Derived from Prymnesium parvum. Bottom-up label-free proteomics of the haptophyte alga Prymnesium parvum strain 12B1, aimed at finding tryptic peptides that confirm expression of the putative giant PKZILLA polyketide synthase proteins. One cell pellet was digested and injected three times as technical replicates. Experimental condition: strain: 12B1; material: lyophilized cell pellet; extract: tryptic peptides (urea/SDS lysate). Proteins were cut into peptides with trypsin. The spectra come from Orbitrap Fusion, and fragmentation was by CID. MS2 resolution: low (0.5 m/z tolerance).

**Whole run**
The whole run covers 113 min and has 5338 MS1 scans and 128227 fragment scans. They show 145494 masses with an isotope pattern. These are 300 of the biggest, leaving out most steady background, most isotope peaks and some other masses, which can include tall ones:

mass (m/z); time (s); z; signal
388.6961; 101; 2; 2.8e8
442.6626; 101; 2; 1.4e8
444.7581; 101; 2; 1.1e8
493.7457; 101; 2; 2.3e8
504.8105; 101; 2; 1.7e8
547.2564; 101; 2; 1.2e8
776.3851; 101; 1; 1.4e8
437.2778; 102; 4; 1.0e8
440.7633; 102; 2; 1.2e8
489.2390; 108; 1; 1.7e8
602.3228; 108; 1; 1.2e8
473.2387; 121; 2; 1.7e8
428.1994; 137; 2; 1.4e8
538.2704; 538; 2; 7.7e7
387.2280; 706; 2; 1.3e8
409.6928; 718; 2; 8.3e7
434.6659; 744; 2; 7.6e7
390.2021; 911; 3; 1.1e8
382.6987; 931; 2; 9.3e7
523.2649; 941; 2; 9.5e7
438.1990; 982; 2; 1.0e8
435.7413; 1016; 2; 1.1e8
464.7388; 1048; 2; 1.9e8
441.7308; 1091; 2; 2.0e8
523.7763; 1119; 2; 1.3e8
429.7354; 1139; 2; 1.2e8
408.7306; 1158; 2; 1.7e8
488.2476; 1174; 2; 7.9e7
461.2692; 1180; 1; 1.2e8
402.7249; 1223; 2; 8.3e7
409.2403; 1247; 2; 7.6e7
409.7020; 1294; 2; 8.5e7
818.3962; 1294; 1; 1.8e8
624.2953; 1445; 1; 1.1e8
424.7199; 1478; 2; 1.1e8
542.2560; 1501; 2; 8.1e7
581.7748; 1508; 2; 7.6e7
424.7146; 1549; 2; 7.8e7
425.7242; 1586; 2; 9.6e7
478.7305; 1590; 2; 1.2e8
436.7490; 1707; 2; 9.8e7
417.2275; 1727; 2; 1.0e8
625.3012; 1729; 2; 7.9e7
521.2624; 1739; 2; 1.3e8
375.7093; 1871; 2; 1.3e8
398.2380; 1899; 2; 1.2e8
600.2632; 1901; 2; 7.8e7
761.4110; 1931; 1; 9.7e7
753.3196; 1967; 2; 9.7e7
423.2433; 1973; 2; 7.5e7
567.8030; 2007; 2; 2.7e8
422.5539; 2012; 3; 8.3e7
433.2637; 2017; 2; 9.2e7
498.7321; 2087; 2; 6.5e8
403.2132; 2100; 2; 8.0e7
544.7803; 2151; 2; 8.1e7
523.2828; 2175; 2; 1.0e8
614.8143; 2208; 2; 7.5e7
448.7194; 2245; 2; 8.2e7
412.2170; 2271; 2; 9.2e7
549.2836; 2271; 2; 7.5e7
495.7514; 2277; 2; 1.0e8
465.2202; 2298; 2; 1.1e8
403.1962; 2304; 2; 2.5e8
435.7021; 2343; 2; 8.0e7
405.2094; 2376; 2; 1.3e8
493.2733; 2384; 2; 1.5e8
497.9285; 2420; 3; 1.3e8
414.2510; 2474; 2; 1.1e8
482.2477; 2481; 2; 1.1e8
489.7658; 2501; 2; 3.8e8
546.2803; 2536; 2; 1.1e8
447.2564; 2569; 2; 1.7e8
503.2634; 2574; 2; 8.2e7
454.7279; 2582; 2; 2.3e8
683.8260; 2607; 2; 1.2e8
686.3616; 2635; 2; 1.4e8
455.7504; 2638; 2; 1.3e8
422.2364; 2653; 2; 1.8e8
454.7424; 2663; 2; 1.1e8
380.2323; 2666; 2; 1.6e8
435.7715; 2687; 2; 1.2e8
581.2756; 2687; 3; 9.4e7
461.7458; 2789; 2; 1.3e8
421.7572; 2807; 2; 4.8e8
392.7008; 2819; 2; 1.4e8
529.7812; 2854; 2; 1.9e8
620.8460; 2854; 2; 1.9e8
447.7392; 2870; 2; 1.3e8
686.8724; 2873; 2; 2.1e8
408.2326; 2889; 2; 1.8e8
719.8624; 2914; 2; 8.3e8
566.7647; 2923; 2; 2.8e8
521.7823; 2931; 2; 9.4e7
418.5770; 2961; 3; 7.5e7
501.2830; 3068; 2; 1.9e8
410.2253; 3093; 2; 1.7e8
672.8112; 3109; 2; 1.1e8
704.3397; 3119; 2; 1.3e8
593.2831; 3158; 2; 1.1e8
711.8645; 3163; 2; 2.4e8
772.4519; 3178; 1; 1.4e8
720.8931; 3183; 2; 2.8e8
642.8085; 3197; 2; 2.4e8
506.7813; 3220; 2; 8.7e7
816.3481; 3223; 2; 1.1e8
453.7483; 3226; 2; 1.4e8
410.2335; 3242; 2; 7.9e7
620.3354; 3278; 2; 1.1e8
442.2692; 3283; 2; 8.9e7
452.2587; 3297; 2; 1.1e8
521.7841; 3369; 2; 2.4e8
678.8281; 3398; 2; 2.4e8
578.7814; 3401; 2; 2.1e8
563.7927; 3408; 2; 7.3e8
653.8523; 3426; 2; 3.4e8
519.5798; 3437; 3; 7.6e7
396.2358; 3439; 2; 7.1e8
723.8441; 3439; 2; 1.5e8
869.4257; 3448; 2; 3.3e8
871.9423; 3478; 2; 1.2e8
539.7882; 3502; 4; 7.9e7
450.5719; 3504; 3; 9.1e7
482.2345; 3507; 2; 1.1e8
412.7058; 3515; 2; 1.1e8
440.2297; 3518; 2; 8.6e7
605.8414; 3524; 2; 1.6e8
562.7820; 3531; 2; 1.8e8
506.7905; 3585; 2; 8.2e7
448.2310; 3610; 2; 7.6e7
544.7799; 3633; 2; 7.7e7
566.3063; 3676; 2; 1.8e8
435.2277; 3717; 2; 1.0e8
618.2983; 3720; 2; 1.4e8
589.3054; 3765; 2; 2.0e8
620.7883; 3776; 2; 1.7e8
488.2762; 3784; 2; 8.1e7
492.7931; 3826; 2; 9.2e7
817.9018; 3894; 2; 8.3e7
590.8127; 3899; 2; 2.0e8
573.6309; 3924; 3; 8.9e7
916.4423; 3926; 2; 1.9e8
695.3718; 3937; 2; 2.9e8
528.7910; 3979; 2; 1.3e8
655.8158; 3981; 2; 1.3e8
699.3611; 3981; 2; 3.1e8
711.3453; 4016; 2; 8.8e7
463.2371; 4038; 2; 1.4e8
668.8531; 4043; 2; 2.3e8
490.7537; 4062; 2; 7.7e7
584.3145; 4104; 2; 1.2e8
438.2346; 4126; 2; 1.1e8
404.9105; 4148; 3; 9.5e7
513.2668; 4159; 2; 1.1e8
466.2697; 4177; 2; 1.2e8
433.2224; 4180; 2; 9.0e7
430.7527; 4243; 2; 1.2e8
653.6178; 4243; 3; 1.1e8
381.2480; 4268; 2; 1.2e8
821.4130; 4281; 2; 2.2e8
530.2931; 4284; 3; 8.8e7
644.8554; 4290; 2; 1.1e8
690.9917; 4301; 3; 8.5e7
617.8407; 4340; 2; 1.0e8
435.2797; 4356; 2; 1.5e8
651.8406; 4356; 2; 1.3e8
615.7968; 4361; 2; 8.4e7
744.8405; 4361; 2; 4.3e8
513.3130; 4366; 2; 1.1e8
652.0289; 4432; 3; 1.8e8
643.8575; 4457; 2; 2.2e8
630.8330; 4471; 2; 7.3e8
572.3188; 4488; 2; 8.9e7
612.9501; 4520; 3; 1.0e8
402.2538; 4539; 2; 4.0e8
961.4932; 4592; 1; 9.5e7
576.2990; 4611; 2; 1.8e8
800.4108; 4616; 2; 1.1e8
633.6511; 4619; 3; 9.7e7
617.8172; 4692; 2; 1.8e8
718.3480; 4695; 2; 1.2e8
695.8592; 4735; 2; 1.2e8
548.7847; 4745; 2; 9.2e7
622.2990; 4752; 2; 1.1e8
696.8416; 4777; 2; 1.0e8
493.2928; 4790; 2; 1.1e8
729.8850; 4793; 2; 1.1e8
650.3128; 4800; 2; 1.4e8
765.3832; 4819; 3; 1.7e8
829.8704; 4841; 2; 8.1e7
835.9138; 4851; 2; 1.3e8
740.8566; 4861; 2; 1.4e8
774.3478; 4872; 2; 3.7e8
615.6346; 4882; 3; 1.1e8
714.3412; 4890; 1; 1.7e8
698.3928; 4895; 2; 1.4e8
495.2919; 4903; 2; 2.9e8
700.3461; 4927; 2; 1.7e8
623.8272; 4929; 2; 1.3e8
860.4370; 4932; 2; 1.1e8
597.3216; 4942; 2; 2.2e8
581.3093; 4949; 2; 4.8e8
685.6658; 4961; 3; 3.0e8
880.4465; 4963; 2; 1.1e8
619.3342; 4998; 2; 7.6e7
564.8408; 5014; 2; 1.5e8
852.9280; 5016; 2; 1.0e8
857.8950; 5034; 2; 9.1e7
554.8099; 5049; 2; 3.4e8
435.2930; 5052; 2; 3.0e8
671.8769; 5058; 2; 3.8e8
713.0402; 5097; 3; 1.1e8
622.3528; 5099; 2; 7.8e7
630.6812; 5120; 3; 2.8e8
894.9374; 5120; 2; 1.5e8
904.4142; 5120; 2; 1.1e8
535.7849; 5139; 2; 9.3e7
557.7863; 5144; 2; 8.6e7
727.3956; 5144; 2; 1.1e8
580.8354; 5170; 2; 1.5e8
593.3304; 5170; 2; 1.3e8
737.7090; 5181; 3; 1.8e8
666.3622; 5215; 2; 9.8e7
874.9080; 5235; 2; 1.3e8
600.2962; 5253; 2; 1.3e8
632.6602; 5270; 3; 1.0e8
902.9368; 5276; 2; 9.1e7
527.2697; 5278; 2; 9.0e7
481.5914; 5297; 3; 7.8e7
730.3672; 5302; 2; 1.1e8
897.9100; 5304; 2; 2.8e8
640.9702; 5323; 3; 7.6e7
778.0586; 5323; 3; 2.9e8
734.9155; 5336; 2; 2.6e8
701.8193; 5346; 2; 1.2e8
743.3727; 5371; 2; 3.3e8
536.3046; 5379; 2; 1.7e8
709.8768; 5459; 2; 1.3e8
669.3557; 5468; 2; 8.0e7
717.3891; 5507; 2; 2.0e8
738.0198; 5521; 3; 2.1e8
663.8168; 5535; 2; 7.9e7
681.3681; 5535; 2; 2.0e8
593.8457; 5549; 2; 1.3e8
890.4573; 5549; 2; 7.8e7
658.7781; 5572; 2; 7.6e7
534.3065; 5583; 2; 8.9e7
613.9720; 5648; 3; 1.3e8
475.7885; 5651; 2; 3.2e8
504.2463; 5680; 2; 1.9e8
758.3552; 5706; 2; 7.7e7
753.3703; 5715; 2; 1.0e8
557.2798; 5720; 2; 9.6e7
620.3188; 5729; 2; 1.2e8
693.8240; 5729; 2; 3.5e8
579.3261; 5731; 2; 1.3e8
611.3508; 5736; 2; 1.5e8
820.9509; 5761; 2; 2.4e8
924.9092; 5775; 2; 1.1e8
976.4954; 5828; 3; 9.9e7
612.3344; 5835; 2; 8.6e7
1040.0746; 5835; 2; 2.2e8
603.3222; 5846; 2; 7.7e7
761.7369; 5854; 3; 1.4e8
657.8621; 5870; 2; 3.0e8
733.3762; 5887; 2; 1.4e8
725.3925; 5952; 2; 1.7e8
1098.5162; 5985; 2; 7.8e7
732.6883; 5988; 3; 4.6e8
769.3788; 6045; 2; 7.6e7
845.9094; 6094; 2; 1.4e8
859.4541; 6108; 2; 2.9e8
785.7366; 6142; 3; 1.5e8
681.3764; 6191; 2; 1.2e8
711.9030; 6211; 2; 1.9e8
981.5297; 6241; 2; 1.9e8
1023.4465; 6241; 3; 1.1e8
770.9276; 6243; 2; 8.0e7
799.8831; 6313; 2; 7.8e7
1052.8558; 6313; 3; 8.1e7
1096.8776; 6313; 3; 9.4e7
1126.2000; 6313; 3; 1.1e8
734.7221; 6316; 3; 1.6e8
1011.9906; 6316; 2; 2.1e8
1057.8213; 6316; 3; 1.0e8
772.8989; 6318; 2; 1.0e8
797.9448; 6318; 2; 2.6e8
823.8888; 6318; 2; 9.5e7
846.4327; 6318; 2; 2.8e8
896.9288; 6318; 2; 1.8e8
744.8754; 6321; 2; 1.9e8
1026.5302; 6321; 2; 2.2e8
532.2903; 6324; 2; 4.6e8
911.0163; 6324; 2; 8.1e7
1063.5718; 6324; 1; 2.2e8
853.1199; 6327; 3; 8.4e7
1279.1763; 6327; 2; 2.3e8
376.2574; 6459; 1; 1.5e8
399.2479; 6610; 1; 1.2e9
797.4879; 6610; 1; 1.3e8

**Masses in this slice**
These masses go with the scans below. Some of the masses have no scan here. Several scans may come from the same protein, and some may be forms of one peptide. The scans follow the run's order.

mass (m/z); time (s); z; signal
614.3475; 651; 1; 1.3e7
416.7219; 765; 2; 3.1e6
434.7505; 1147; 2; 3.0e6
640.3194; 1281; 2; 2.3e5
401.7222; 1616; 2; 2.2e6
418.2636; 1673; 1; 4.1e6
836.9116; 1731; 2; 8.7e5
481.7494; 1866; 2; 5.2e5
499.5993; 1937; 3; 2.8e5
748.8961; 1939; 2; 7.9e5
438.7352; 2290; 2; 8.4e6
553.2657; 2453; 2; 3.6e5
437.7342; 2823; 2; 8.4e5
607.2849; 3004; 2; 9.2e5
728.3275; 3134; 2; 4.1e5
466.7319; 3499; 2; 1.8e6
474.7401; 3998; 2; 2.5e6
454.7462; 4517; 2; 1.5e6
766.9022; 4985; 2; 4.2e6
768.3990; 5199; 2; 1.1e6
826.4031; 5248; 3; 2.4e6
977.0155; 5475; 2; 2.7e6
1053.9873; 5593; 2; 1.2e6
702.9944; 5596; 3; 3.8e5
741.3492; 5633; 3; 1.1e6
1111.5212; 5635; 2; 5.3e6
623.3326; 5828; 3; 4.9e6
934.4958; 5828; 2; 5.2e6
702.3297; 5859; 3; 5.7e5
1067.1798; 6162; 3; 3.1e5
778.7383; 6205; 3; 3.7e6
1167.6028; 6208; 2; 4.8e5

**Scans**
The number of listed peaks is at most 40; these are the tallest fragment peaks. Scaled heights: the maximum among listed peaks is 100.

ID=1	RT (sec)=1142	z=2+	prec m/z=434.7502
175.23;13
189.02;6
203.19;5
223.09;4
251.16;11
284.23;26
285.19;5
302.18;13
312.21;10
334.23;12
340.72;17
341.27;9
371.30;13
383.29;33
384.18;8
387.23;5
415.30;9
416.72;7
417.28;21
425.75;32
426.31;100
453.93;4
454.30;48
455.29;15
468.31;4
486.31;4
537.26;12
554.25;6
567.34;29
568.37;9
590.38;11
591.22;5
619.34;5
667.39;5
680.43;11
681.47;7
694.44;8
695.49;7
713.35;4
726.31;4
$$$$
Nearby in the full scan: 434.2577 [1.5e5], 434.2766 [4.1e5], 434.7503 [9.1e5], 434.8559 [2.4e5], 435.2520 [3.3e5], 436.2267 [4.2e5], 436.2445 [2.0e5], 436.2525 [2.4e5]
Call: STLLAAHR
Est. probability: 0.99
Not ruled out: none
Protein: PCI domain-containing protein (AB1Y20_001067, A0AB34K766)
Assignments:
y(1) 175.23
y(2) 312.21
y(3) 383.29
y(4) 454.30
y(5) 567.34
y(6) 680.43
y(6)++ 340.72
b(2) 189.02
b(3) 302.18
b(4) 415.30
b(5) 486.31
b(7) 694.44
b(3)-H2O 284.23
b(5)-H2O 468.31
precursor-H2O++ 425.75
y(3) isotope 384.18
y(4) isotope 455.29
y(5) isotope 568.37

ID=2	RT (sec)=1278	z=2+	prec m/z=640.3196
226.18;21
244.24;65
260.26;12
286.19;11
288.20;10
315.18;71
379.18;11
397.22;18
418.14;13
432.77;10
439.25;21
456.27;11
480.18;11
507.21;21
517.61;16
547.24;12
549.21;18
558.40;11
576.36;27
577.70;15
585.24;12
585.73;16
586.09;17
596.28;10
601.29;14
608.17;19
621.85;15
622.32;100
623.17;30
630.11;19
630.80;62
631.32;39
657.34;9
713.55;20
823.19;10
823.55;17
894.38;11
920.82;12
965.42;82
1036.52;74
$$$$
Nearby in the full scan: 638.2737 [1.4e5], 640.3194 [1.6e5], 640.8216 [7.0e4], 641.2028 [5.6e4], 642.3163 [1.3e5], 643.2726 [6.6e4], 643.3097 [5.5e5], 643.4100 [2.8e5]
Call: (-17.03)-QAQQQQQAAAPK
Est. probability: 0.99
Not ruled out: none
Protein: Thioredoxin domain-containing protein (AB1Y20_003364, A0AB34JDV6)
Assignments:
y(2) 244.24
y(3) 315.18
y(7) 713.55
b(4) 439.25
b(7) 823.55
b(8) 894.38
b(9) 965.42
b(10) 1036.52
y(2)-H2O 226.18
b(5)-H2O 549.21
y(6) or y(11)++ 585.24
precursor-H2O++ 631.32

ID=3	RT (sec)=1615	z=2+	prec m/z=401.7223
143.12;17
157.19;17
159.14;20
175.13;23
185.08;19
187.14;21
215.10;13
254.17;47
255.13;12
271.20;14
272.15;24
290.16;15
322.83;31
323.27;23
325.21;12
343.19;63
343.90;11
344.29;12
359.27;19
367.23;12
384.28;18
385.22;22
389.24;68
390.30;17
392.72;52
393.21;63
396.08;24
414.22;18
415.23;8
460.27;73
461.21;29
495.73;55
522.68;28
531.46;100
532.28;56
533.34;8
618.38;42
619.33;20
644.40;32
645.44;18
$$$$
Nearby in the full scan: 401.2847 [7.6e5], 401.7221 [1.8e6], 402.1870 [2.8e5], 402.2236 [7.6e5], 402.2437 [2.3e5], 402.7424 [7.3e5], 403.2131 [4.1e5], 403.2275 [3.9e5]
Call: ASLAAVDR
Est. probability: 0.99
Not ruled out: none
Protein: PCI domain-containing protein (AB1Y20_001067, A0AB34K766)
Assignments:
y(1) 175.13
y(2) 290.16
y(3) 389.24
y(4) 460.27
y(5) 531.46
y(6) 644.40
y(6)++ 322.83
b(2) 159.14
b(3) 272.15
b(4) 343.19
b(5) 414.22
y(1)-H2O 157.19
b(3)-H2O 254.17
b(4)-H2O 325.21
precursor-H2O++ 393.21
y(3) isotope 390.30
y(4) isotope 461.21

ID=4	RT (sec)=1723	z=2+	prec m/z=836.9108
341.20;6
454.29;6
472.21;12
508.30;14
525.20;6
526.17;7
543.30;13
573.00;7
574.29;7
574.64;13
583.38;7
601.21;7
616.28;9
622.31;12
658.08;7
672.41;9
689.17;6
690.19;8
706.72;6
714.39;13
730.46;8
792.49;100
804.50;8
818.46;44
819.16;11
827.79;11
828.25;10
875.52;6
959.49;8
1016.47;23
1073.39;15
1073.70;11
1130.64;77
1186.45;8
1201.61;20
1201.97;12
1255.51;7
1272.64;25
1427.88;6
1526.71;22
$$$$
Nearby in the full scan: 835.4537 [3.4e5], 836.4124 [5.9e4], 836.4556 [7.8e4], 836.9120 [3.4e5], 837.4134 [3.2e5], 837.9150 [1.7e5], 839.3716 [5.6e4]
Call: SQGQAAGGGSQQEQLVK
Est. probability: 0.99
Not ruled out: none
Protein: Thioredoxin domain-containing protein (AB1Y20_003364, A0AB34JDV6)
Assignments:
y(5) 616.28
y(8) 959.49
y(9) 1016.47
y(10) 1073.39
y(11) 1130.64
y(12) 1201.61
y(12)++ 601.21
y(13) 1272.64
b(5) 472.21
b(6) 543.30
b(9) 714.39
b(13) 1186.45
b(15) 1427.88
b(16) 1526.71
y(3)-H2O 341.20
y(13)-NH3 1255.51
b(5)-H2O 454.29
b(6)-H2O 525.20
b(6)-NH3 526.17
b(7)-NH3 583.38
precursor-H2O++ 827.79

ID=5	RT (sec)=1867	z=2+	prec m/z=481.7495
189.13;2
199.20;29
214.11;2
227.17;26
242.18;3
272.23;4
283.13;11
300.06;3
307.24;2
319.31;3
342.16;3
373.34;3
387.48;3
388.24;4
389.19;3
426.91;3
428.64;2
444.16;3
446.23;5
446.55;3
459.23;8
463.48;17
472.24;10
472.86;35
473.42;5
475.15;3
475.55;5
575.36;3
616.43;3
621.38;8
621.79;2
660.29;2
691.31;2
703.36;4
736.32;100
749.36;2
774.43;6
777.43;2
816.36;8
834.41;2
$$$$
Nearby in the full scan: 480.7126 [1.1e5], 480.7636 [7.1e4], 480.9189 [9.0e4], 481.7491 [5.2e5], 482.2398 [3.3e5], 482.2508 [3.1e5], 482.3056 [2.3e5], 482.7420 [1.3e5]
Call: LIDC(+57.02)SAGVK
Est. probability: 0.90
Not ruled out: none
Protein: RNA helicase (AB1Y20_004494, A0AB34IZE0)
Assignments:
y(6) 621.38
y(7) 736.32
b(2) 227.17
b(3) 342.16
b(6) 660.29
b(8) 816.36
y(5)-NH3 444.16
a(2) 199.20
precursor-H2O++ 472.86

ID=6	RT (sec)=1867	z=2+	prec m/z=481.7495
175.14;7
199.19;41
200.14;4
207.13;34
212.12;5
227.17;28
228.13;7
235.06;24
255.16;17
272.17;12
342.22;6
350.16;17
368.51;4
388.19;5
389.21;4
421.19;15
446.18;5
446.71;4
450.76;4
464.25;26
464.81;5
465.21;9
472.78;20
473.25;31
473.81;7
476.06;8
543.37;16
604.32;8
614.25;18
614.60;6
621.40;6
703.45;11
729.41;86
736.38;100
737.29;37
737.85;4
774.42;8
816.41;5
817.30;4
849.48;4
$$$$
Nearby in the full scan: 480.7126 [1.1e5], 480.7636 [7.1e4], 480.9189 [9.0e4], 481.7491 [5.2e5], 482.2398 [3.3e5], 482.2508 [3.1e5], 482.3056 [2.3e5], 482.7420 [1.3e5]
The same precursor as scan 5 and at about the same time. The peaks in common include scan 5's b(2), b(3), b(8), y(6) and y(7).
Call: LIDC(+57.02)SAGVK
Est. probability: 0.99
Not ruled out: none
Protein: RNA helicase (AB1Y20_004494, A0AB34IZE0)
Assignments:
y(6) 621.40
y(7) 736.38
y(8) 849.48
b(2) 227.17
b(3) 342.22
b(8) 816.41
y(6)-NH3 604.32
a(2) 199.19
precursor-H2O++ 472.78
y(7) isotope 737.29

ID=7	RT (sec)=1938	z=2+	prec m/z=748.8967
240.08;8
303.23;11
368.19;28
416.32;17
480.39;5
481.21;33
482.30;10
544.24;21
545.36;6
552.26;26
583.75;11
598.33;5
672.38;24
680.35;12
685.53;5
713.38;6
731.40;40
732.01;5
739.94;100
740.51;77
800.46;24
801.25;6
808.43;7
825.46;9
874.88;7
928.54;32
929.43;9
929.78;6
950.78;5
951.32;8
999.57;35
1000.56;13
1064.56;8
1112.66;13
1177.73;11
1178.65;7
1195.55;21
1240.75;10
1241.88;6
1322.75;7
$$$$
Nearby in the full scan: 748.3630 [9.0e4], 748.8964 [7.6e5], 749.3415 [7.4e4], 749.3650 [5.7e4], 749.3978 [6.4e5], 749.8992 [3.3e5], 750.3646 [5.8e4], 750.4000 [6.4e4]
Call: QQQLAQQQQLQR
Est. probability: 0.99
Not ruled out: none
Protein: Thioredoxin domain-containing protein (AB1Y20_003364, A0AB34JDV6)
Assignments:
y(2) 303.23
y(3) 416.32
y(4) 544.24
y(5) 672.38
y(6) 800.46
y(7) 928.54
y(8) 999.57
y(9) 1112.66
y(10) 1240.75
b(7) 825.46
b(11) 1322.75
b(2)-NH3 240.08
b(3)-NH3 368.19
b(4)-H2O 480.39
b(4)-NH3 481.21
b(5)-NH3 552.26
b(6)-NH3 680.35
b(7)-NH3 808.43
b(9)-NH3 1064.56
b(10)-NH3 1177.73
precursor-H2O++ 739.94
b(4)-NH3 isotope 482.30
y(4) isotope 545.36
y(7) isotope 929.43
y(8) isotope 1000.56
b(10)-NH3 isotope 1178.65
y(10) isotope 1241.88

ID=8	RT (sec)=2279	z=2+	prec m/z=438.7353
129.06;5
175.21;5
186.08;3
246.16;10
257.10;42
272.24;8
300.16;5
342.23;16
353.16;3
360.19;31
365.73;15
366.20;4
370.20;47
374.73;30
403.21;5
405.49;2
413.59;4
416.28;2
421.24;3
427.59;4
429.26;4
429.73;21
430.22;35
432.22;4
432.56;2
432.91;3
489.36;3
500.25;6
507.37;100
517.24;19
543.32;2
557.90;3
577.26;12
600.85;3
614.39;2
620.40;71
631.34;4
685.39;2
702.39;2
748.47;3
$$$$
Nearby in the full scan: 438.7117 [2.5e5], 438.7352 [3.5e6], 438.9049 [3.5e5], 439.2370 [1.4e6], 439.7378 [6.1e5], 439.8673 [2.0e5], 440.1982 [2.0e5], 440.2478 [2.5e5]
Call: AGQLFNAR
Est. probability: 0.99
Not ruled out: none
Protein: peptidylprolyl isomerase (AB1Y20_018434, A0AB34JPW5)
Assignments:
y(1) 175.21
y(2) 246.16
y(3) 360.19
y(4) 507.37
y(5) 620.40
y(6) 748.47
y(6)++ 374.73
y(7)++ 403.21
b(2) 129.06
b(3) 257.10
b(4) 370.20
b(5) 517.24
b(6) 631.34
b(7) 702.39
b(4)-NH3 353.16
b(5)-NH3 500.25
b(7)-NH3 685.39
y(3)-H2O or a(4) 342.23
precursor-H2O++ 430.22

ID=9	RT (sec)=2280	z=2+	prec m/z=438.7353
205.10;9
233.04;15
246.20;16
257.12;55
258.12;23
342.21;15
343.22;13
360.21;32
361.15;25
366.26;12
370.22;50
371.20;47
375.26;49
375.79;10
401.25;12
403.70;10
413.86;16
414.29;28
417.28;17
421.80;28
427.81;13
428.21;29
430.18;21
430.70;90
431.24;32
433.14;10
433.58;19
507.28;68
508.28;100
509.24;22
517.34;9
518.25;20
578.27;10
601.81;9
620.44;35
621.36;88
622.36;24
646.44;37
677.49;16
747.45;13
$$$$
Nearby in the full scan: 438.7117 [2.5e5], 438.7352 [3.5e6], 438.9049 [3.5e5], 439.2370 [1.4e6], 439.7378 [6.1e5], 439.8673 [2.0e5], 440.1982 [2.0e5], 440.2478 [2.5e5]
The same precursor as scan 8 and at about the same time. The peaks in common include scan 8's b(3), b(4), b(5), y(2), y(3), y(4) and y(5).
Call: AGQLFNAR
Est. probability: 0.99
Not ruled out: none
Protein: peptidylprolyl isomerase (AB1Y20_018434, A0AB34JPW5)
Assignments:
y(2) 246.20
y(3) 360.21
y(4) 507.28
y(5) 620.44
b(3) 257.12
b(4) 370.22
b(5) 517.34
y(3)-H2O or a(4) 342.21
precursor-NH3++ 430.70

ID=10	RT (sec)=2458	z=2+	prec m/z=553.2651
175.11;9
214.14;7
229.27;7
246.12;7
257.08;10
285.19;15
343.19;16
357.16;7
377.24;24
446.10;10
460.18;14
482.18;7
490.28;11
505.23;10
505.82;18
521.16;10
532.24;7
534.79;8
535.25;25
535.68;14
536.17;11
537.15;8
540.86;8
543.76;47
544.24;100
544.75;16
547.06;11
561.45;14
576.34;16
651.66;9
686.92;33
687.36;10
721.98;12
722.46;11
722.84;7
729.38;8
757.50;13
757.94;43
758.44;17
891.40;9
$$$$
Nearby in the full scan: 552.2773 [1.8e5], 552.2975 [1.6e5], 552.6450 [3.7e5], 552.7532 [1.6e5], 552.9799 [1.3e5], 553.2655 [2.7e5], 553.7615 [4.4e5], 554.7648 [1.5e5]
Call: VDSNEAIAMR
Est. probability: 0.99
Not ruled out: none
Protein: Proteasome component Ecm29 N-terminal domain-containing protein (AB1Y20_009237, A0AB34K487)
Assignments:
y(1) 175.11
y(3) 377.24
y(4) 490.28
y(5) 561.45
y(8) 891.40
b(7) 729.38
precursor-H2O++ 544.24

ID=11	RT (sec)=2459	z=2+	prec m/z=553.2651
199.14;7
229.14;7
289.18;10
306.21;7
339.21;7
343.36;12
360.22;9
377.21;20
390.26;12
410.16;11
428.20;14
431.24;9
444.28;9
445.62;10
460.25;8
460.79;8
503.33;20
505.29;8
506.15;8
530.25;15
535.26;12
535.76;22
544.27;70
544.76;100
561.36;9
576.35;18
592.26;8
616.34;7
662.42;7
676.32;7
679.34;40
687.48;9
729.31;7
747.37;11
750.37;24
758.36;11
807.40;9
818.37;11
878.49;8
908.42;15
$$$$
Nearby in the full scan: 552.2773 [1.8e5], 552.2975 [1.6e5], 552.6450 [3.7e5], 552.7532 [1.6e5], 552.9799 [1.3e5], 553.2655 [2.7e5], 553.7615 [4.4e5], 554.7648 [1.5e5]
The same precursor as scan 10 and at about the same time. Shared peaks include that scan's b(7), y(3) and y(5).
Call: VDSNEAIAMR
Est. probability: 0.98
Not ruled out: none
Protein: Proteasome component Ecm29 N-terminal domain-containing protein (AB1Y20_009237, A0AB34K487)
Assignments:
y(2) 306.21
y(3) 377.21
y(5) 561.36
b(6) 616.34
b(7) 729.31
y(2)-NH3 289.18
y(3)-NH3 360.22
precursor-H2O++ 544.76

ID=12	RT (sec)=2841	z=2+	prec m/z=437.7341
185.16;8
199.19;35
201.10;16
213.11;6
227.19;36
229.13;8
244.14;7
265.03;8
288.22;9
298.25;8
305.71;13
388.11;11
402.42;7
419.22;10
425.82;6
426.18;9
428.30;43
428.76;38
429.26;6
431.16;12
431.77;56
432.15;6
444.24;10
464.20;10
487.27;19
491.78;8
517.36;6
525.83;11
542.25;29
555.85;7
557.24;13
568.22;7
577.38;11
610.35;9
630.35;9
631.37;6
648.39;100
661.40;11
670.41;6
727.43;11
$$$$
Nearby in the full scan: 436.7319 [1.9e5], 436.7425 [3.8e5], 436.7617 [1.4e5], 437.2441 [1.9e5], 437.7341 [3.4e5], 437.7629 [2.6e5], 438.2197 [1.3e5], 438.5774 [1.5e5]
Call: FGIESPPK
Est. probability: 0.99
Not ruled out: none
Protein: ODAD1 central coiled coil region domain-containing protein (AB1Y20_000741, A0AB34KBB1)
Assignments:
y(2) 244.14
y(4) 428.30
y(5) 557.24
y(6) 670.41
y(7) 727.43
y(2)-NH3 227.19
precursor-H2O++ 428.76

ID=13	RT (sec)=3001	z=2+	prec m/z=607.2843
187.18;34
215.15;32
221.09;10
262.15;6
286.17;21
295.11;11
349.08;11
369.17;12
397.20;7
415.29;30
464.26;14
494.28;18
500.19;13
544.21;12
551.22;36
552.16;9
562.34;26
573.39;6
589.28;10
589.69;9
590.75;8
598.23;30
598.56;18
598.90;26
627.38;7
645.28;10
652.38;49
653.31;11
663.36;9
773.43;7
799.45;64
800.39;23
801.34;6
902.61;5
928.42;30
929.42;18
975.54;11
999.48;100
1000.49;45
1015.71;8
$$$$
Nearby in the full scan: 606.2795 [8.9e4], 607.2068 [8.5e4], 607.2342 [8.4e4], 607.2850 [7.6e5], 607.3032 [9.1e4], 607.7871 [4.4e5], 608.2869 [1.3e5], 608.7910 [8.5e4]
Call: TLAEFTSDSSR
Est. probability: 0.99
Not ruled out: none
Protein: RNA helicase (AB1Y20_004494, A0AB34IZE0)
Assignments:
y(2) 262.15
y(3) 349.08
y(4) 464.26
y(5) 551.22
y(6) 652.38
y(7) 799.45
y(8) 928.42
y(9) 999.48
y(9)++ 500.19
b(2) 215.15
b(3) 286.17
b(4) 415.29
b(5) 562.34
b(6) 663.36
b(4)-H2O 397.20
b(6)-H2O 645.28
a(2) 187.18
precursor-H2O++ 598.23
y(5) isotope 552.16
y(6) isotope 653.31
y(7) isotope 800.39
y(8) isotope 929.42
y(9) isotope 1000.49

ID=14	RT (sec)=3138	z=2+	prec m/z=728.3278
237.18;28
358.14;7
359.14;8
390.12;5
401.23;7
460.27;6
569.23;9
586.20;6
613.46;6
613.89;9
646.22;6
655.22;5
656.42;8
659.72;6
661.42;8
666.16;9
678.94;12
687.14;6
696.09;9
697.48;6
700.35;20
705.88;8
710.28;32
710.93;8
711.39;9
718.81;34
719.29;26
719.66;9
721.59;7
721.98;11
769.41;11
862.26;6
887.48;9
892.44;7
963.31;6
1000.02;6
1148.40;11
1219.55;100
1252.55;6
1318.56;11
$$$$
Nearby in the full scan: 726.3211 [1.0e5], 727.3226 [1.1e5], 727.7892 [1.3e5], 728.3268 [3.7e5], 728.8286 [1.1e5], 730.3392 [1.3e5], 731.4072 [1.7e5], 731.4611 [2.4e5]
Call: HVAESYAEYMAGK
Est. probability: 0.99
Not ruled out: none
Protein: Isovaleryl-CoA dehydrogenase (AB1Y20_014616, A0AB34IB45)
Assignments:
y(5) 569.23
y(7) 769.41
y(10) 1148.40
y(11) 1219.55
y(12) 1318.56
y(12)++ 659.72
b(2) 237.18
b(6) 687.14
b(8) 887.48
b(11) 1252.55
precursor-H2O++ 719.29

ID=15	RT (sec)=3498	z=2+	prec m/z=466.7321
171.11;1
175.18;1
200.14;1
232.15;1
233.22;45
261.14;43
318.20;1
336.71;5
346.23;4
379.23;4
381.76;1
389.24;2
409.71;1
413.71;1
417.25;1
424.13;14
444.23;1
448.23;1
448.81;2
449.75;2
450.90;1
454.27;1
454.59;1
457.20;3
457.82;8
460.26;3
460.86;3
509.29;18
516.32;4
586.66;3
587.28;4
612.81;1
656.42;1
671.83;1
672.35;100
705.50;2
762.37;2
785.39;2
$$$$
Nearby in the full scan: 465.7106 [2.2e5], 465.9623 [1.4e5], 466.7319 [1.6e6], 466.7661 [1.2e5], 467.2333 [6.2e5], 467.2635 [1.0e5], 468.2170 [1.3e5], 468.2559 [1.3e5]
Call: FLYYNGR
Est. probability: 0.99
Not ruled out: none
Protein: PCI domain-containing protein (AB1Y20_001067, A0AB34K766)
Assignments:
y(3) 346.23
y(4) 509.29
y(5) 672.35
y(5)++ 336.71
y(6) 785.39
b(2) 261.14
b(3) 424.13
b(4) 587.28
a(2) 233.22
precursor-H2O++ 457.82

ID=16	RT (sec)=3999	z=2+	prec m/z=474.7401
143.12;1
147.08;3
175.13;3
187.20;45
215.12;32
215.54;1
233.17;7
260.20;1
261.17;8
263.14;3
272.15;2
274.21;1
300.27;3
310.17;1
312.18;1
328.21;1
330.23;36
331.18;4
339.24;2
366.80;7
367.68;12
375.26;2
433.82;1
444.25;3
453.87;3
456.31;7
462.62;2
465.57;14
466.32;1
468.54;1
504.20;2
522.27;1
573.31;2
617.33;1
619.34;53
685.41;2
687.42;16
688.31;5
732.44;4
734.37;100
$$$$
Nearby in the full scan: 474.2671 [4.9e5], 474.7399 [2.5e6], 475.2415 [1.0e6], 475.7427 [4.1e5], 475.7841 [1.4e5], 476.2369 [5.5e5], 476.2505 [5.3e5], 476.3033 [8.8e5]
Call: TLDPFAER
Est. probability: 0.99
Not ruled out: none
Protein: PCI domain-containing protein (AB1Y20_001067, A0AB34K766)
Assignments:
y(1) 175.13
y(3) 375.26
y(5) 619.34
y(6) 734.37
y(6)++ 367.68
b(2) 215.12
b(3) 330.23
a(2) 187.20
precursor-H2O++ 465.57

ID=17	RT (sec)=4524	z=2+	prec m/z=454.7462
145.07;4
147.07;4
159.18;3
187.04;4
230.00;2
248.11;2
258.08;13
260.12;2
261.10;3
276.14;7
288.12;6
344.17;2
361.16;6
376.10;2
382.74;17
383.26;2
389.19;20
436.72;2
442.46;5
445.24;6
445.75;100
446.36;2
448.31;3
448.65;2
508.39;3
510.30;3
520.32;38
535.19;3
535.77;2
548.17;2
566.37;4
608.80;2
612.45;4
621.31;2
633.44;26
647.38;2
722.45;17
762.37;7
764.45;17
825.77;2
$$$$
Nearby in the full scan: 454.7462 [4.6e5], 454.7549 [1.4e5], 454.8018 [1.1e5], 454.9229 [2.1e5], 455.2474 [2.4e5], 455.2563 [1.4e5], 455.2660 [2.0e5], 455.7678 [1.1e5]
Call: GSMLPYLK
Est. probability: 0.99
Not ruled out: none
Protein: PCI domain-containing protein (AB1Y20_001067, A0AB34K766)
Assignments:
y(1) 147.07
y(4) 520.32
y(5) 633.44
y(6) 764.45
y(6)++ 382.74
b(2) 145.07
b(3) 276.14
b(4) 389.19
b(7) 762.37
b(3)-H2O 258.08
a(3) 248.11
a(4) 361.16
a(6) 621.31
precursor-H2O++ 445.75

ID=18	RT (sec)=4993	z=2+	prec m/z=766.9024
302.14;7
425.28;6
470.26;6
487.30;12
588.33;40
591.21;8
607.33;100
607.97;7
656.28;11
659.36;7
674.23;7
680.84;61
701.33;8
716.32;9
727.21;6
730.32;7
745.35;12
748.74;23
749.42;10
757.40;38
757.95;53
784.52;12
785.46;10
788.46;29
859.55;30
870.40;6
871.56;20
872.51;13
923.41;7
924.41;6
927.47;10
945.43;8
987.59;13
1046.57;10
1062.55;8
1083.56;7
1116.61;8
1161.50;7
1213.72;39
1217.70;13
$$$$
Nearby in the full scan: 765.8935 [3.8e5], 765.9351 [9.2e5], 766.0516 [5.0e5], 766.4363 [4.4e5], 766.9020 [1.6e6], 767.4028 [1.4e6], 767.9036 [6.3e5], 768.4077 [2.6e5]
Call: ATFPEQASITQLAR
Est. probability: 0.99
Not ruled out: none
Protein: PCI domain-containing protein (AB1Y20_001067, A0AB34K766)
Assignments:
y(4) 487.30
y(5) 588.33
y(6) 701.33
y(7) 788.46
y(8) 859.55
y(9) 987.59
y(10) 1116.61
y(11) 1213.72
y(11)++ 607.33
y(12)++ 680.84
b(6) 674.23
b(7) 745.35
b(9) 945.43
b(10) 1046.57
y(4)-NH3 470.26
b(3)-H2O 302.14
b(6)-H2O 656.28
b(7)-H2O 727.21
b(9)-H2O 927.47
precursor-H2O++ 757.95

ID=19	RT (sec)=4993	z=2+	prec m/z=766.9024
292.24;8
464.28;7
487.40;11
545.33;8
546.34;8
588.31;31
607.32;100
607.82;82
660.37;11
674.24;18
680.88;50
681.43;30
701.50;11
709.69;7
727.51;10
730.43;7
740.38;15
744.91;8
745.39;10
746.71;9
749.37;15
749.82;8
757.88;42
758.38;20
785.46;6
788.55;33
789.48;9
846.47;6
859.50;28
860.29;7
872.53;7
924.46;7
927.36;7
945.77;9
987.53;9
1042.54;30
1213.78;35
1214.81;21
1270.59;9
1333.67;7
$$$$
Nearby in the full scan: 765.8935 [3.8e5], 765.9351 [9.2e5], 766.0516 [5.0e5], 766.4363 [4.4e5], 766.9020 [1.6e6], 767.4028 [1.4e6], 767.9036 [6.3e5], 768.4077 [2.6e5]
The same precursor as scan 18 and at about the same time. The peaks in common include that scan's y(5), y(6), y(7), y(8), y(9), y(11), y(11)++ and y(12)++.
Call: ATFPEQASITQLAR
Est. probability: 0.99
Not ruled out: none
Protein: PCI domain-containing protein (AB1Y20_001067, A0AB34K766)
Assignments:
y(4) 487.40
y(5) 588.31
y(6) 701.50
y(7) 788.55
y(8) 859.50
y(9) 987.53
y(11) 1213.78
y(11)++ 607.32
y(12)++ 680.88
b(6) 674.24
b(7) 745.39
b(7)-H2O 727.51
b(9)-H2O 927.36
b(12)-NH3 1270.59
a(3) 292.24
precursor-H2O++ 757.88
y(7) isotope 789.48
y(11) isotope 1214.81

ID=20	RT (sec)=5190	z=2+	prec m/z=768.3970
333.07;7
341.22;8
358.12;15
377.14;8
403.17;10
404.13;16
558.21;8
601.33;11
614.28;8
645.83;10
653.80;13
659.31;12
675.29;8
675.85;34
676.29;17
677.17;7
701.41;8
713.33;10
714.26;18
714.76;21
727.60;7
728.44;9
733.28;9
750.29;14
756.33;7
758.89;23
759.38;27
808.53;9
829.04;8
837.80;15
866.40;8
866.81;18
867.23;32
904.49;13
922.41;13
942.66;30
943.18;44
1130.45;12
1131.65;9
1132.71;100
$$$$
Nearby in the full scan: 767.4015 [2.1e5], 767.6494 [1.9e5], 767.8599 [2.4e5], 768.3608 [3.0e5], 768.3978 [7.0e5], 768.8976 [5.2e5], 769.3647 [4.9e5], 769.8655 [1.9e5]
Call: AFGQPLSSFGQIQR
Est. probability: 0.90
Not ruled out: none
Protein: Isovaleryl-CoA dehydrogenase (AB1Y20_014616, A0AB34IB45)
Assignments:
y(5) 601.33
y(8) 922.41
y(10) 1132.71
y(12)++ 659.31
b(4) 404.13
b(6) 614.28
b(7) 701.41
y(8)-H2O 904.49
precursor-H2O++ 759.38

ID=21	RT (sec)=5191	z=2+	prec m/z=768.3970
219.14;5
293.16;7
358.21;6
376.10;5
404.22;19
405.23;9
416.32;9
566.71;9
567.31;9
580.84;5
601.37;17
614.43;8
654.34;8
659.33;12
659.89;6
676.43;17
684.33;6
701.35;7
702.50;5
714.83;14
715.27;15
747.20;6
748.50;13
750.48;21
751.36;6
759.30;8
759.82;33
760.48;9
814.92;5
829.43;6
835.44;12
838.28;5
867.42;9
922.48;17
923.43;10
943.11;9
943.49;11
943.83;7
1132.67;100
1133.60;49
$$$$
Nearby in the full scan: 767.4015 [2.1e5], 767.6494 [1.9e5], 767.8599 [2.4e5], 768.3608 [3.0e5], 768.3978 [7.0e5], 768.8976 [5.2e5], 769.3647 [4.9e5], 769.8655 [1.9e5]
The same precursor as scan 20 and at about the same time. Shared peaks include that scan's b(4), b(6), b(7), y(5), y(8), y(10) and y(12)++.
Call: AFGQPLSSFGQIQR
Est. probability: 0.99
Not ruled out: none
Protein: Isovaleryl-CoA dehydrogenase (AB1Y20_014616, A0AB34IB45)
Assignments:
y(3) 416.32
y(5) 601.37
y(6) 748.50
y(7) 835.44
y(8) 922.48
y(10) 1132.67
y(10)++ 566.71
y(12)++ 659.33
b(2) 219.14
b(4) 404.22
b(6) 614.43
b(7) 701.35
b(7)-NH3 684.33
a(4) 376.10
precursor-H2O++ 759.82
y(8) isotope 923.43
y(10) isotope 1133.60

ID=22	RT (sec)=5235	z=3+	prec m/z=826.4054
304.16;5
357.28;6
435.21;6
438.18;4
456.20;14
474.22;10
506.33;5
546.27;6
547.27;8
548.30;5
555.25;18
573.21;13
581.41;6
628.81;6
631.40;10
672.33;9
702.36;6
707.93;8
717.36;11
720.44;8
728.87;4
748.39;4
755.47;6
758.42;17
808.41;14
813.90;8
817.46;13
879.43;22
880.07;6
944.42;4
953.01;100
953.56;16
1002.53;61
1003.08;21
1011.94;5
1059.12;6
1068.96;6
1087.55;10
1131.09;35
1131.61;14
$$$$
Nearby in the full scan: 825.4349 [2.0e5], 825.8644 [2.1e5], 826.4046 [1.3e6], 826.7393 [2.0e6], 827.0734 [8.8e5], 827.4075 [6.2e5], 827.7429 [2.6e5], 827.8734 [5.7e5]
Call: TDSGLVFLETASGDGASPGPTDKVR
Est. probability: 0.90
Not ruled out: none
Protein: peptidylprolyl isomerase (AB1Y20_018434, A0AB34JPW5)
Assignments:
y(8)++ 435.21
y(13)++ 628.81
y(14)++ 672.33
y(15)++ 707.93
y(16)++ 758.42
y(18)++ 879.43
y(19)++ 953.01
y(20)++ 1002.53
y(21)++ 1059.12
y(22)++ 1087.55
y(23)++ 1131.09
b(3) 304.16
b(5) 474.22
b(6) 573.21
b(7) 720.44
y(7)-NH3 755.47
y(17)-H2O++ 813.90
b(5)-H2O 456.20
b(6)-H2O 555.25
b(7)-H2O 702.36

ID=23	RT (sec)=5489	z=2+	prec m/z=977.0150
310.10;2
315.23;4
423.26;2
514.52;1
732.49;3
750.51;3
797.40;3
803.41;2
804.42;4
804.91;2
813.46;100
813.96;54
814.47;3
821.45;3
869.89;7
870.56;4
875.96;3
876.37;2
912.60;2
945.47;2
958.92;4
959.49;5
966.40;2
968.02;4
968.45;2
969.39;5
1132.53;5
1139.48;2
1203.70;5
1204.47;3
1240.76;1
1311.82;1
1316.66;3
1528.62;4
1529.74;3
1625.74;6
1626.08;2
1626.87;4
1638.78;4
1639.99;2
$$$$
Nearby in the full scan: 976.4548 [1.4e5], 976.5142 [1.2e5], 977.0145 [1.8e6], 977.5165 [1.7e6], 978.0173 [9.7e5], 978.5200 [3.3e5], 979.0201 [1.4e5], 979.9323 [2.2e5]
Call: LTIPPDLAYGDGGTGPIPAK
Est. probability: 0.99
Not ruled out: none
Protein: peptidylprolyl isomerase (AB1Y20_018434, A0AB34JPW5)
Assignments:
y(3) 315.23
y(9) 797.40
y(11) 969.39
y(12) 1132.53
y(13) 1203.70
y(14) 1316.66
y(16) 1528.62
y(17) 1625.74
y(17)++ 813.46
y(18)++ 869.89
b(7) 750.51
b(8) 821.45
b(17) 1638.78
b(7)-H2O 732.49
b(8)-H2O 803.41
precursor-H2O++ 968.02
y(16) isotope 1529.74

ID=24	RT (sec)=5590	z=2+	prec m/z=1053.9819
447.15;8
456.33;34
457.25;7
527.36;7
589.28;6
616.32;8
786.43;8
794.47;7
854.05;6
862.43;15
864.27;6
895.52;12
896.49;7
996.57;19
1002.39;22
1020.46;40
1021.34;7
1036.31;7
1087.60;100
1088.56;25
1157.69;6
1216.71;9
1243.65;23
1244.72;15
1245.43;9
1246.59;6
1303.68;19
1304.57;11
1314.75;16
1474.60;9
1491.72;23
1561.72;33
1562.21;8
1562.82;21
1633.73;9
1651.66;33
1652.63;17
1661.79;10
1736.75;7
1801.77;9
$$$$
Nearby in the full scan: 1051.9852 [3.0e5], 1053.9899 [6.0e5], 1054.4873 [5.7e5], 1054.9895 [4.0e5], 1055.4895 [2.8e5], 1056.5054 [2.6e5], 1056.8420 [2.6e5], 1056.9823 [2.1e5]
Call: GEAIGGMGMSEPGAGTDVLAMR
Est. probability: 0.90
Not ruled out: none
Protein: Isovaleryl-CoA dehydrogenase (AB1Y20_014616, A0AB34IB45)
Assignments:
y(5) 589.28
y(8) 862.43
y(11) 1087.60
y(12) 1216.71
y(13) 1303.68
y(15) 1491.72
y(18) 1736.75
b(7) 616.32
b(11) 1020.46
b(14) 1245.43
b(20) 1801.77
y(15)-NH3 1474.60
y(17)-H2O 1661.79
b(9)-H2O 786.43
b(11)-H2O 1002.39
b(11) isotope 1021.34
y(11) isotope 1088.56
b(14) isotope 1246.59
y(13) isotope 1304.57

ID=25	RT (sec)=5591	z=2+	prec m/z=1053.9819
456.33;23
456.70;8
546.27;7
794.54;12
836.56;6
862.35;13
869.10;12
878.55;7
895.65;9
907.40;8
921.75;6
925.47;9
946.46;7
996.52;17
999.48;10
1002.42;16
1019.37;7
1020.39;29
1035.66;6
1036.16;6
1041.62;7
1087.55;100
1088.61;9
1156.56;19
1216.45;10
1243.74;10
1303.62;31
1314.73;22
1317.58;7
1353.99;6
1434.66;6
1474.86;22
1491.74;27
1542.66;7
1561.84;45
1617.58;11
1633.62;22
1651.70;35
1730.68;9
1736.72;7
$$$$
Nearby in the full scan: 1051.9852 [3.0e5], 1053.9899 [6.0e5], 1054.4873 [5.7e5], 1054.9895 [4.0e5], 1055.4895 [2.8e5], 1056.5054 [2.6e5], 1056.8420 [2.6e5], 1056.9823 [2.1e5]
The same precursor as scan 24 and at about the same time. Recurring here: scan 24's b(11), y(8), y(11), y(12), y(13), y(15) and y(18).
Call: GEAIGGMGMSEPGAGTDVLAMR
Est. probability: 0.90
Not ruled out: none
Protein: Isovaleryl-CoA dehydrogenase (AB1Y20_014616, A0AB34IB45)
Assignments:
y(8) 862.35
y(11) 1087.55
y(12) 1216.45
y(13) 1303.62
y(14) 1434.66
y(15) 1491.74
y(18) 1736.72
y(18)++ 869.10
y(19)++ 925.47
b(11) 1020.39
b(18) 1617.58
b(19) 1730.68
b(11)-H2O 1002.42
b(13)-H2O 1156.56
y(11) isotope 1088.61

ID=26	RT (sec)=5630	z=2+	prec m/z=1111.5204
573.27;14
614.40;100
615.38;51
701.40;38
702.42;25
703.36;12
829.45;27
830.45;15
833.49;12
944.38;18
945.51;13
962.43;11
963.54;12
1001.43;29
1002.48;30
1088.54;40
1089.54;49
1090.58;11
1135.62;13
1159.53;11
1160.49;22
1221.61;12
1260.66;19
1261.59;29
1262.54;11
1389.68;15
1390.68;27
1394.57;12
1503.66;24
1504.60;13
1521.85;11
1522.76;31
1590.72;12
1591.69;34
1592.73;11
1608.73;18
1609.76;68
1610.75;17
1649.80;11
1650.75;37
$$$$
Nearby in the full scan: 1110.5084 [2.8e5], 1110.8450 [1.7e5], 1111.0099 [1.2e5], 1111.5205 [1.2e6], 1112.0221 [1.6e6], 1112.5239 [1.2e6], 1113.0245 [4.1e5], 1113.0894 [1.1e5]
Call: TDSGLVFLETASGDGASPGPTDK
Est. probability: 0.90
Not ruled out: none
Protein: peptidylprolyl isomerase (AB1Y20_018434, A0AB34JPW5)
Assignments:
y(6) 614.40
y(7) 701.40
y(9) 829.45
y(10) 944.38
y(11) 1001.43
y(12) 1088.54
y(13) 1159.53
y(15) 1389.68
y(17) 1649.80
b(6) 573.27
b(8) 833.49
b(9) 962.43
b(12) 1221.61
b(16) 1521.85
b(17) 1608.73
b(16)-H2O 1503.66
b(17)-H2O 1590.72
y(14) or b(13)-H2O 1260.66
y(6) isotope 615.38
y(9) isotope 830.45
y(10) isotope 945.51
b(16)-H2O isotope 1504.60

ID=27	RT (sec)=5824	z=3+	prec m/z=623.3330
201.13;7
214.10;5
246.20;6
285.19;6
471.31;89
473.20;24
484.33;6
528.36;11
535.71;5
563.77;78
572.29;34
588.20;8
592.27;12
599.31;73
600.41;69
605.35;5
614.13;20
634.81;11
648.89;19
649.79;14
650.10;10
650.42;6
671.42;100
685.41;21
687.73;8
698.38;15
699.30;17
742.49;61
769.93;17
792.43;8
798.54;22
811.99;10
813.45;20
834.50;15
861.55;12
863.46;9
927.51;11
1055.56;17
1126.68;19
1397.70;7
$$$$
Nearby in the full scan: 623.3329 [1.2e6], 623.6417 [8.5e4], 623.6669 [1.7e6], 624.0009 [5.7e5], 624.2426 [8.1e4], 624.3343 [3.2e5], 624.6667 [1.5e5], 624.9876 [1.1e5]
Call: AAAAGMVLLEQAAAEPGAVK
Est. probability: 0.99
Not ruled out: none
Protein: peptidylprolyl isomerase (AB1Y20_018434, A0AB34JPW5)
Assignments:
y(2) 246.20
y(5) 471.31
y(7) 671.42
y(8) 742.49
y(9) 813.45
y(11)++ 535.71
y(12)++ 592.27
y(13)++ 648.89
y(14)++ 698.38
y(16)++ 792.43
y(18)++ 863.46
b(3) 214.10
b(4) 285.19
b(6) 473.20
b(7) 572.29
b(8) 685.41
b(9) 798.54
b(10) 927.51
b(11) 1055.56
b(11)++ 528.36
b(12) 1126.68
b(12)++ 563.77
b(13)++ 599.31
b(14)++ 634.81
b(15) 1397.70
b(15)++ 699.30
b(18)++ 811.99
b(19)++ 861.55

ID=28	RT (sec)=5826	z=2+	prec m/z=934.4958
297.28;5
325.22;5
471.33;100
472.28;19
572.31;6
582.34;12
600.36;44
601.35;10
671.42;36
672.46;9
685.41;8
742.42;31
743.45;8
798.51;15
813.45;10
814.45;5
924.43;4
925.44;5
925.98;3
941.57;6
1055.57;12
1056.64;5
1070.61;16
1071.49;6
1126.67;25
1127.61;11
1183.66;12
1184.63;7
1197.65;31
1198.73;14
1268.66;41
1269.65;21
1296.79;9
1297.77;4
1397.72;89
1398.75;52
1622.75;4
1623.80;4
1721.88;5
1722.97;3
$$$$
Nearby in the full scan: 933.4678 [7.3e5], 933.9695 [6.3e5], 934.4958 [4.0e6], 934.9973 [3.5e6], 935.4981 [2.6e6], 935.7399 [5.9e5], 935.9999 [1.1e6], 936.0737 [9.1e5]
Same neutral mass as scan 27, in a different charge state and at about the same time. Recurring here: that scan's b(9), b(11), b(12), b(15), y(5), y(7), y(8) and y(9).
Call: AAAAGMVLLEQAAAEPGAVK
Est. probability: 0.99
Not ruled out: none
Protein: peptidylprolyl isomerase (AB1Y20_018434, A0AB34JPW5)
Assignments:
y(5) 471.33
y(6) 600.36
y(7) 671.42
y(8) 742.42
y(9) 813.45
y(10) 941.57
y(11) 1070.61
y(12) 1183.66
y(13) 1296.79
b(7) 572.31
b(8) 685.41
b(9) 798.51
b(11) 1055.57
b(12) 1126.67
b(13) 1197.65
b(14) 1268.66
b(15) 1397.72
b(18) 1622.75
b(19) 1721.88
y(6)-H2O 582.34
y(10)-NH3 924.43
b(5)-NH3 325.22
precursor-H2O++ 925.44
y(5) isotope 472.28
y(6) isotope 601.35
y(7) isotope 672.46
y(8) isotope 743.45
y(9) isotope 814.45
b(11) isotope 1056.64
y(11) isotope 1071.49
b(12) isotope 1127.61
y(12) isotope 1184.63
b(13) isotope 1198.73
b(14) isotope 1269.65
y(13) isotope 1297.77
b(15) isotope 1398.75
b(18) isotope 1623.80
b(19) isotope 1722.97

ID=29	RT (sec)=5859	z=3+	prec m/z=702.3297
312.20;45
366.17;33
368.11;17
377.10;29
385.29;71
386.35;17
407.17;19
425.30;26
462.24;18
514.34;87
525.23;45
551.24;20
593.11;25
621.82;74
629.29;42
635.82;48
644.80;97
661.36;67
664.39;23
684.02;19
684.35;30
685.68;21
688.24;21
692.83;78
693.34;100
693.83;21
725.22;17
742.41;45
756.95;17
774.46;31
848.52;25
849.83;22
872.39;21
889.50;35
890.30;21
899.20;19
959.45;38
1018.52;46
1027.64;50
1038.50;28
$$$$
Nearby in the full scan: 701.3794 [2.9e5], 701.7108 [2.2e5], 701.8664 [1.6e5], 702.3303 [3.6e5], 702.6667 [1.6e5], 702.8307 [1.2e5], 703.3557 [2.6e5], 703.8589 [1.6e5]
Call: QQAGGQTAQQQMLAAWMEK
Est. probability: 0.90
Not ruled out: none
Protein: Thioredoxin domain-containing protein (AB1Y20_003364, A0AB34JDV6)
Assignments:
y(3) 407.17
y(5) 664.39
y(7) 848.52
y(16)++ 889.50
b(4) 385.29
b(8) 742.41
b(12)++ 629.29
b(15)++ 756.95
b(16)++ 849.83
b(4) isotope 386.35

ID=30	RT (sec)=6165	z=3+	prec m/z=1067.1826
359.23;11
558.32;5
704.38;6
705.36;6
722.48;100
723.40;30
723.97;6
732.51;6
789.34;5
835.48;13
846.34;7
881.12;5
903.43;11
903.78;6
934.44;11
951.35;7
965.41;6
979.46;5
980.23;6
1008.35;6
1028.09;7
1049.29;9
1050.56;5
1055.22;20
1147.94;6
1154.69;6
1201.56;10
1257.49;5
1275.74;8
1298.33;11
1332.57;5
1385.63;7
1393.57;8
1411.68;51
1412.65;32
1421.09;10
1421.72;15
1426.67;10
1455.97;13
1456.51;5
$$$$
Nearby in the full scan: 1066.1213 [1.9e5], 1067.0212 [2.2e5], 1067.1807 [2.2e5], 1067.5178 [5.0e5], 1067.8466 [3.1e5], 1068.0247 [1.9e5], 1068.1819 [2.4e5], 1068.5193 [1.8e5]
Call: QAESAEGGAGGLSAAQLQQLMGLQGGGSSGAASPR
Est. probability: 0.90
Not ruled out: none
Protein: Thioredoxin domain-containing protein (AB1Y20_003364, A0AB34JDV6)
Assignments:
y(3) 359.23
y(6) 558.32
y(8) 732.51
y(9) 789.34
y(10) 846.34
y(11) 903.43
y(14) 1201.56
y(15) 1332.57
b(15) 1257.49
b(16) 1385.63
b(20)++ 934.44
b(32)++ 1421.09
b(33)-H2O++ 1455.97

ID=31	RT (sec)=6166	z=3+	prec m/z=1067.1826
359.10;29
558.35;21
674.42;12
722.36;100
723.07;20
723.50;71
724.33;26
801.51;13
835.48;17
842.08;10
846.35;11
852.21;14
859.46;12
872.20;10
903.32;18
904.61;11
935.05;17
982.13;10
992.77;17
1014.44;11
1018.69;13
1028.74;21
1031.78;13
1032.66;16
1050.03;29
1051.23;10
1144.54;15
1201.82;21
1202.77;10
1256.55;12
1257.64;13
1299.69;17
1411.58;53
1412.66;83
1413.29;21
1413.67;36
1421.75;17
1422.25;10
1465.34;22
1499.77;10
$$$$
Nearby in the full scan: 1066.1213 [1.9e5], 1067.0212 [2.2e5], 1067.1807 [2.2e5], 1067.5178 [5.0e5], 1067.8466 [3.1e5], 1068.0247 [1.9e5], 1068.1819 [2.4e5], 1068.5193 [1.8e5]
The same precursor as scan 30 and at about the same time. The peaks in common include that scan's b(15), y(3), y(6), y(10), y(11) and y(14).
Call: QAESAEGGAGGLSAAQLQQLMGLQGGGSSGAASPR
Est. probability: 0.90
Not ruled out: none
Protein: Thioredoxin domain-containing protein (AB1Y20_003364, A0AB34JDV6)
Assignments:
y(3) 359.10
y(6) 558.35
y(10) 846.35
y(11) 903.32
y(13) 1144.54
y(14) 1201.82
b(9) 801.51
b(15) 1257.64
b(22)++ 1028.74
y(12)-NH3 1014.44
b(32)-H2O++ 1412.66
y(14) isotope 1202.77

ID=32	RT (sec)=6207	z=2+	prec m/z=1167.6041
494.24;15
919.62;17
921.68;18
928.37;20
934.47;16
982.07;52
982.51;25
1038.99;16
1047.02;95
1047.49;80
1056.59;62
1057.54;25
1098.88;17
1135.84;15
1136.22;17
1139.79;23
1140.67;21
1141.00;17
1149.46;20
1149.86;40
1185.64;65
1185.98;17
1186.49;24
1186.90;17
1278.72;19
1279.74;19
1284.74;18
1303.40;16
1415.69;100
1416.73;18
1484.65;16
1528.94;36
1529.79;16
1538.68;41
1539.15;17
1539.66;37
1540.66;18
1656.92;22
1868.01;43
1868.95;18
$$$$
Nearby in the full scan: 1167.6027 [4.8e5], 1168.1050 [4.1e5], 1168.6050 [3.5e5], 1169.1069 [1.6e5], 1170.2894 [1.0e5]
Call: AGIPQPNGAIMVEPTIDVADVAR
Est. probability: 0.90
Not ruled out: none
Protein: 3-oxoacyl-ACP reductase (AB1Y20_003165, A0AB34JDA2)
Assignments:
y(10) 1056.59
y(11) 1185.64
y(12) 1284.74
y(13) 1415.69
y(14) 1528.94
y(16) 1656.92
y(18) 1868.01
y(18)++ 934.47
y(20)++ 1047.02
b(10) 919.62
b(13) 1278.72
y(10) isotope 1057.54
b(13) isotope 1279.74
y(13) isotope 1416.73
y(14) isotope 1529.79
y(18) isotope 1868.95

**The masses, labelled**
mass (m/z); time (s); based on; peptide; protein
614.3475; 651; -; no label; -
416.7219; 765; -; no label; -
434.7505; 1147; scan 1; STLLAAHR; PCI domain-containing protein (A0AB34K766)
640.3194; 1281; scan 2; (-17.03)-QAQQQQQAAAPK; Thioredoxin domain-containing protein (A0AB34JDV6)
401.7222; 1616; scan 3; ASLAAVDR; PCI domain-containing protein (A0AB34K766)
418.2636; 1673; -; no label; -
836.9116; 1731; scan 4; SQGQAAGGGSQQEQLVK; Thioredoxin domain-containing protein (A0AB34JDV6)
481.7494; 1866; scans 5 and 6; LIDC(+57.02)SAGVK; RNA helicase (A0AB34IZE0)
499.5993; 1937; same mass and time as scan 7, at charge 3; QQQLAQQQQLQR; Thioredoxin domain-containing protein (A0AB34JDV6)
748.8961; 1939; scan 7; QQQLAQQQQLQR; Thioredoxin domain-containing protein (A0AB34JDV6)
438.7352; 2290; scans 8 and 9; AGQLFNAR; peptidylprolyl isomerase (A0AB34JPW5)
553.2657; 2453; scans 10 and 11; VDSNEAIAMR; Proteasome component Ecm29 N-terminal domain-containing protein (A0AB34K487)
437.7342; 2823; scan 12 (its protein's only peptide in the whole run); FGIESPPK; ODAD1 central coiled coil region domain-containing protein (A0AB34KBB1) (rests on one peptide)
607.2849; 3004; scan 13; TLAEFTSDSSR; RNA helicase (A0AB34IZE0)
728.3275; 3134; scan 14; HVAESYAEYMAGK; Isovaleryl-CoA dehydrogenase (A0AB34IB45)
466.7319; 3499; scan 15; FLYYNGR; PCI domain-containing protein (A0AB34K766)
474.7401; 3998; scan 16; TLDPFAER; PCI domain-containing protein (A0AB34K766)
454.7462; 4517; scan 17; GSMLPYLK; PCI domain-containing protein (A0AB34K766)
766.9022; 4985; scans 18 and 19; ATFPEQASITQLAR; PCI domain-containing protein (A0AB34K766)
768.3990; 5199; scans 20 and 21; AFGQPLSSFGQIQR; Isovaleryl-CoA dehydrogenase (A0AB34IB45)
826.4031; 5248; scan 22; TDSGLVFLETASGDGASPGPTDKVR; peptidylprolyl isomerase (A0AB34JPW5)
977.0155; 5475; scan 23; LTIPPDLAYGDGGTGPIPAK; peptidylprolyl isomerase (A0AB34JPW5)
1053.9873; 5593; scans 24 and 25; GEAIGGMGMSEPGAGTDVLAMR; Isovaleryl-CoA dehydrogenase (A0AB34IB45)
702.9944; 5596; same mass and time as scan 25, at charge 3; GEAIGGMGMSEPGAGTDVLAMR; Isovaleryl-CoA dehydrogenase (A0AB34IB45)
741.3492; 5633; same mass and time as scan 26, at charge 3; TDSGLVFLETASGDGASPGPTDK; peptidylprolyl isomerase (A0AB34JPW5)
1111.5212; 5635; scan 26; TDSGLVFLETASGDGASPGPTDK; peptidylprolyl isomerase (A0AB34JPW5)
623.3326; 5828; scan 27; AAAAGMVLLEQAAAEPGAVK; peptidylprolyl isomerase (A0AB34JPW5)
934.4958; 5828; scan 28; AAAAGMVLLEQAAAEPGAVK; peptidylprolyl isomerase (A0AB34JPW5)
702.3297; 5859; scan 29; QQAGGQTAQQQMLAAWMEK; Thioredoxin domain-containing protein (A0AB34JDV6)
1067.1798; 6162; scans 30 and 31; QAESAEGGAGGLSAAQLQQLMGLQGGGSSGAASPR; Thioredoxin domain-containing protein (A0AB34JDV6)
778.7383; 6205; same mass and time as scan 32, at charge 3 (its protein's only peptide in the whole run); AGIPQPNGAIMVEPTIDVADVAR; 3-oxoacyl-ACP reductase (A0AB34JDA2) (rests on one peptide)
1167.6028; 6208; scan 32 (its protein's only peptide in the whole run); AGIPQPNGAIMVEPTIDVADVAR; 3-oxoacyl-ACP reductase (A0AB34JDA2) (rests on one peptide)

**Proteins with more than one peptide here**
- Scans 1, 3, 15, 16, 17, 18 and 19: 6 peptides of PCI domain-containing protein (AB1Y20_001067, A0AB34K766). These scans cover residues 32-39, 162-169, 189-196, 234-254 and 315-322 of its 492 residues.
- Scans 2, 4, 7, 29, 30 and 31: 5 peptides of Thioredoxin domain-containing protein (AB1Y20_003364, A0AB34JDV6). These scans cover residues 499-510, 516-534, 537-548, 627-643 and 653-687 of its 746 residues.
- Scans 5, 6 and 13: 2 peptides of RNA helicase (AB1Y20_004494, A0AB34IZE0). These scans cover residues 351-359 and 432-442 of its 531 residues.
- Scans 8, 9, 22, 23, 26, 27 and 28: 5 peptides of peptidylprolyl isomerase (AB1Y20_018434, A0AB34JPW5). These scans cover residues 100-107, 115-159 and 208-227 of its 240 residues.
- Scans 14, 20, 21, 24 and 25: 3 peptides of Isovaleryl-CoA dehydrogenase (AB1Y20_014616, A0AB34IB45). These scans cover residues 154-175 and 316-342 of its 431 residues.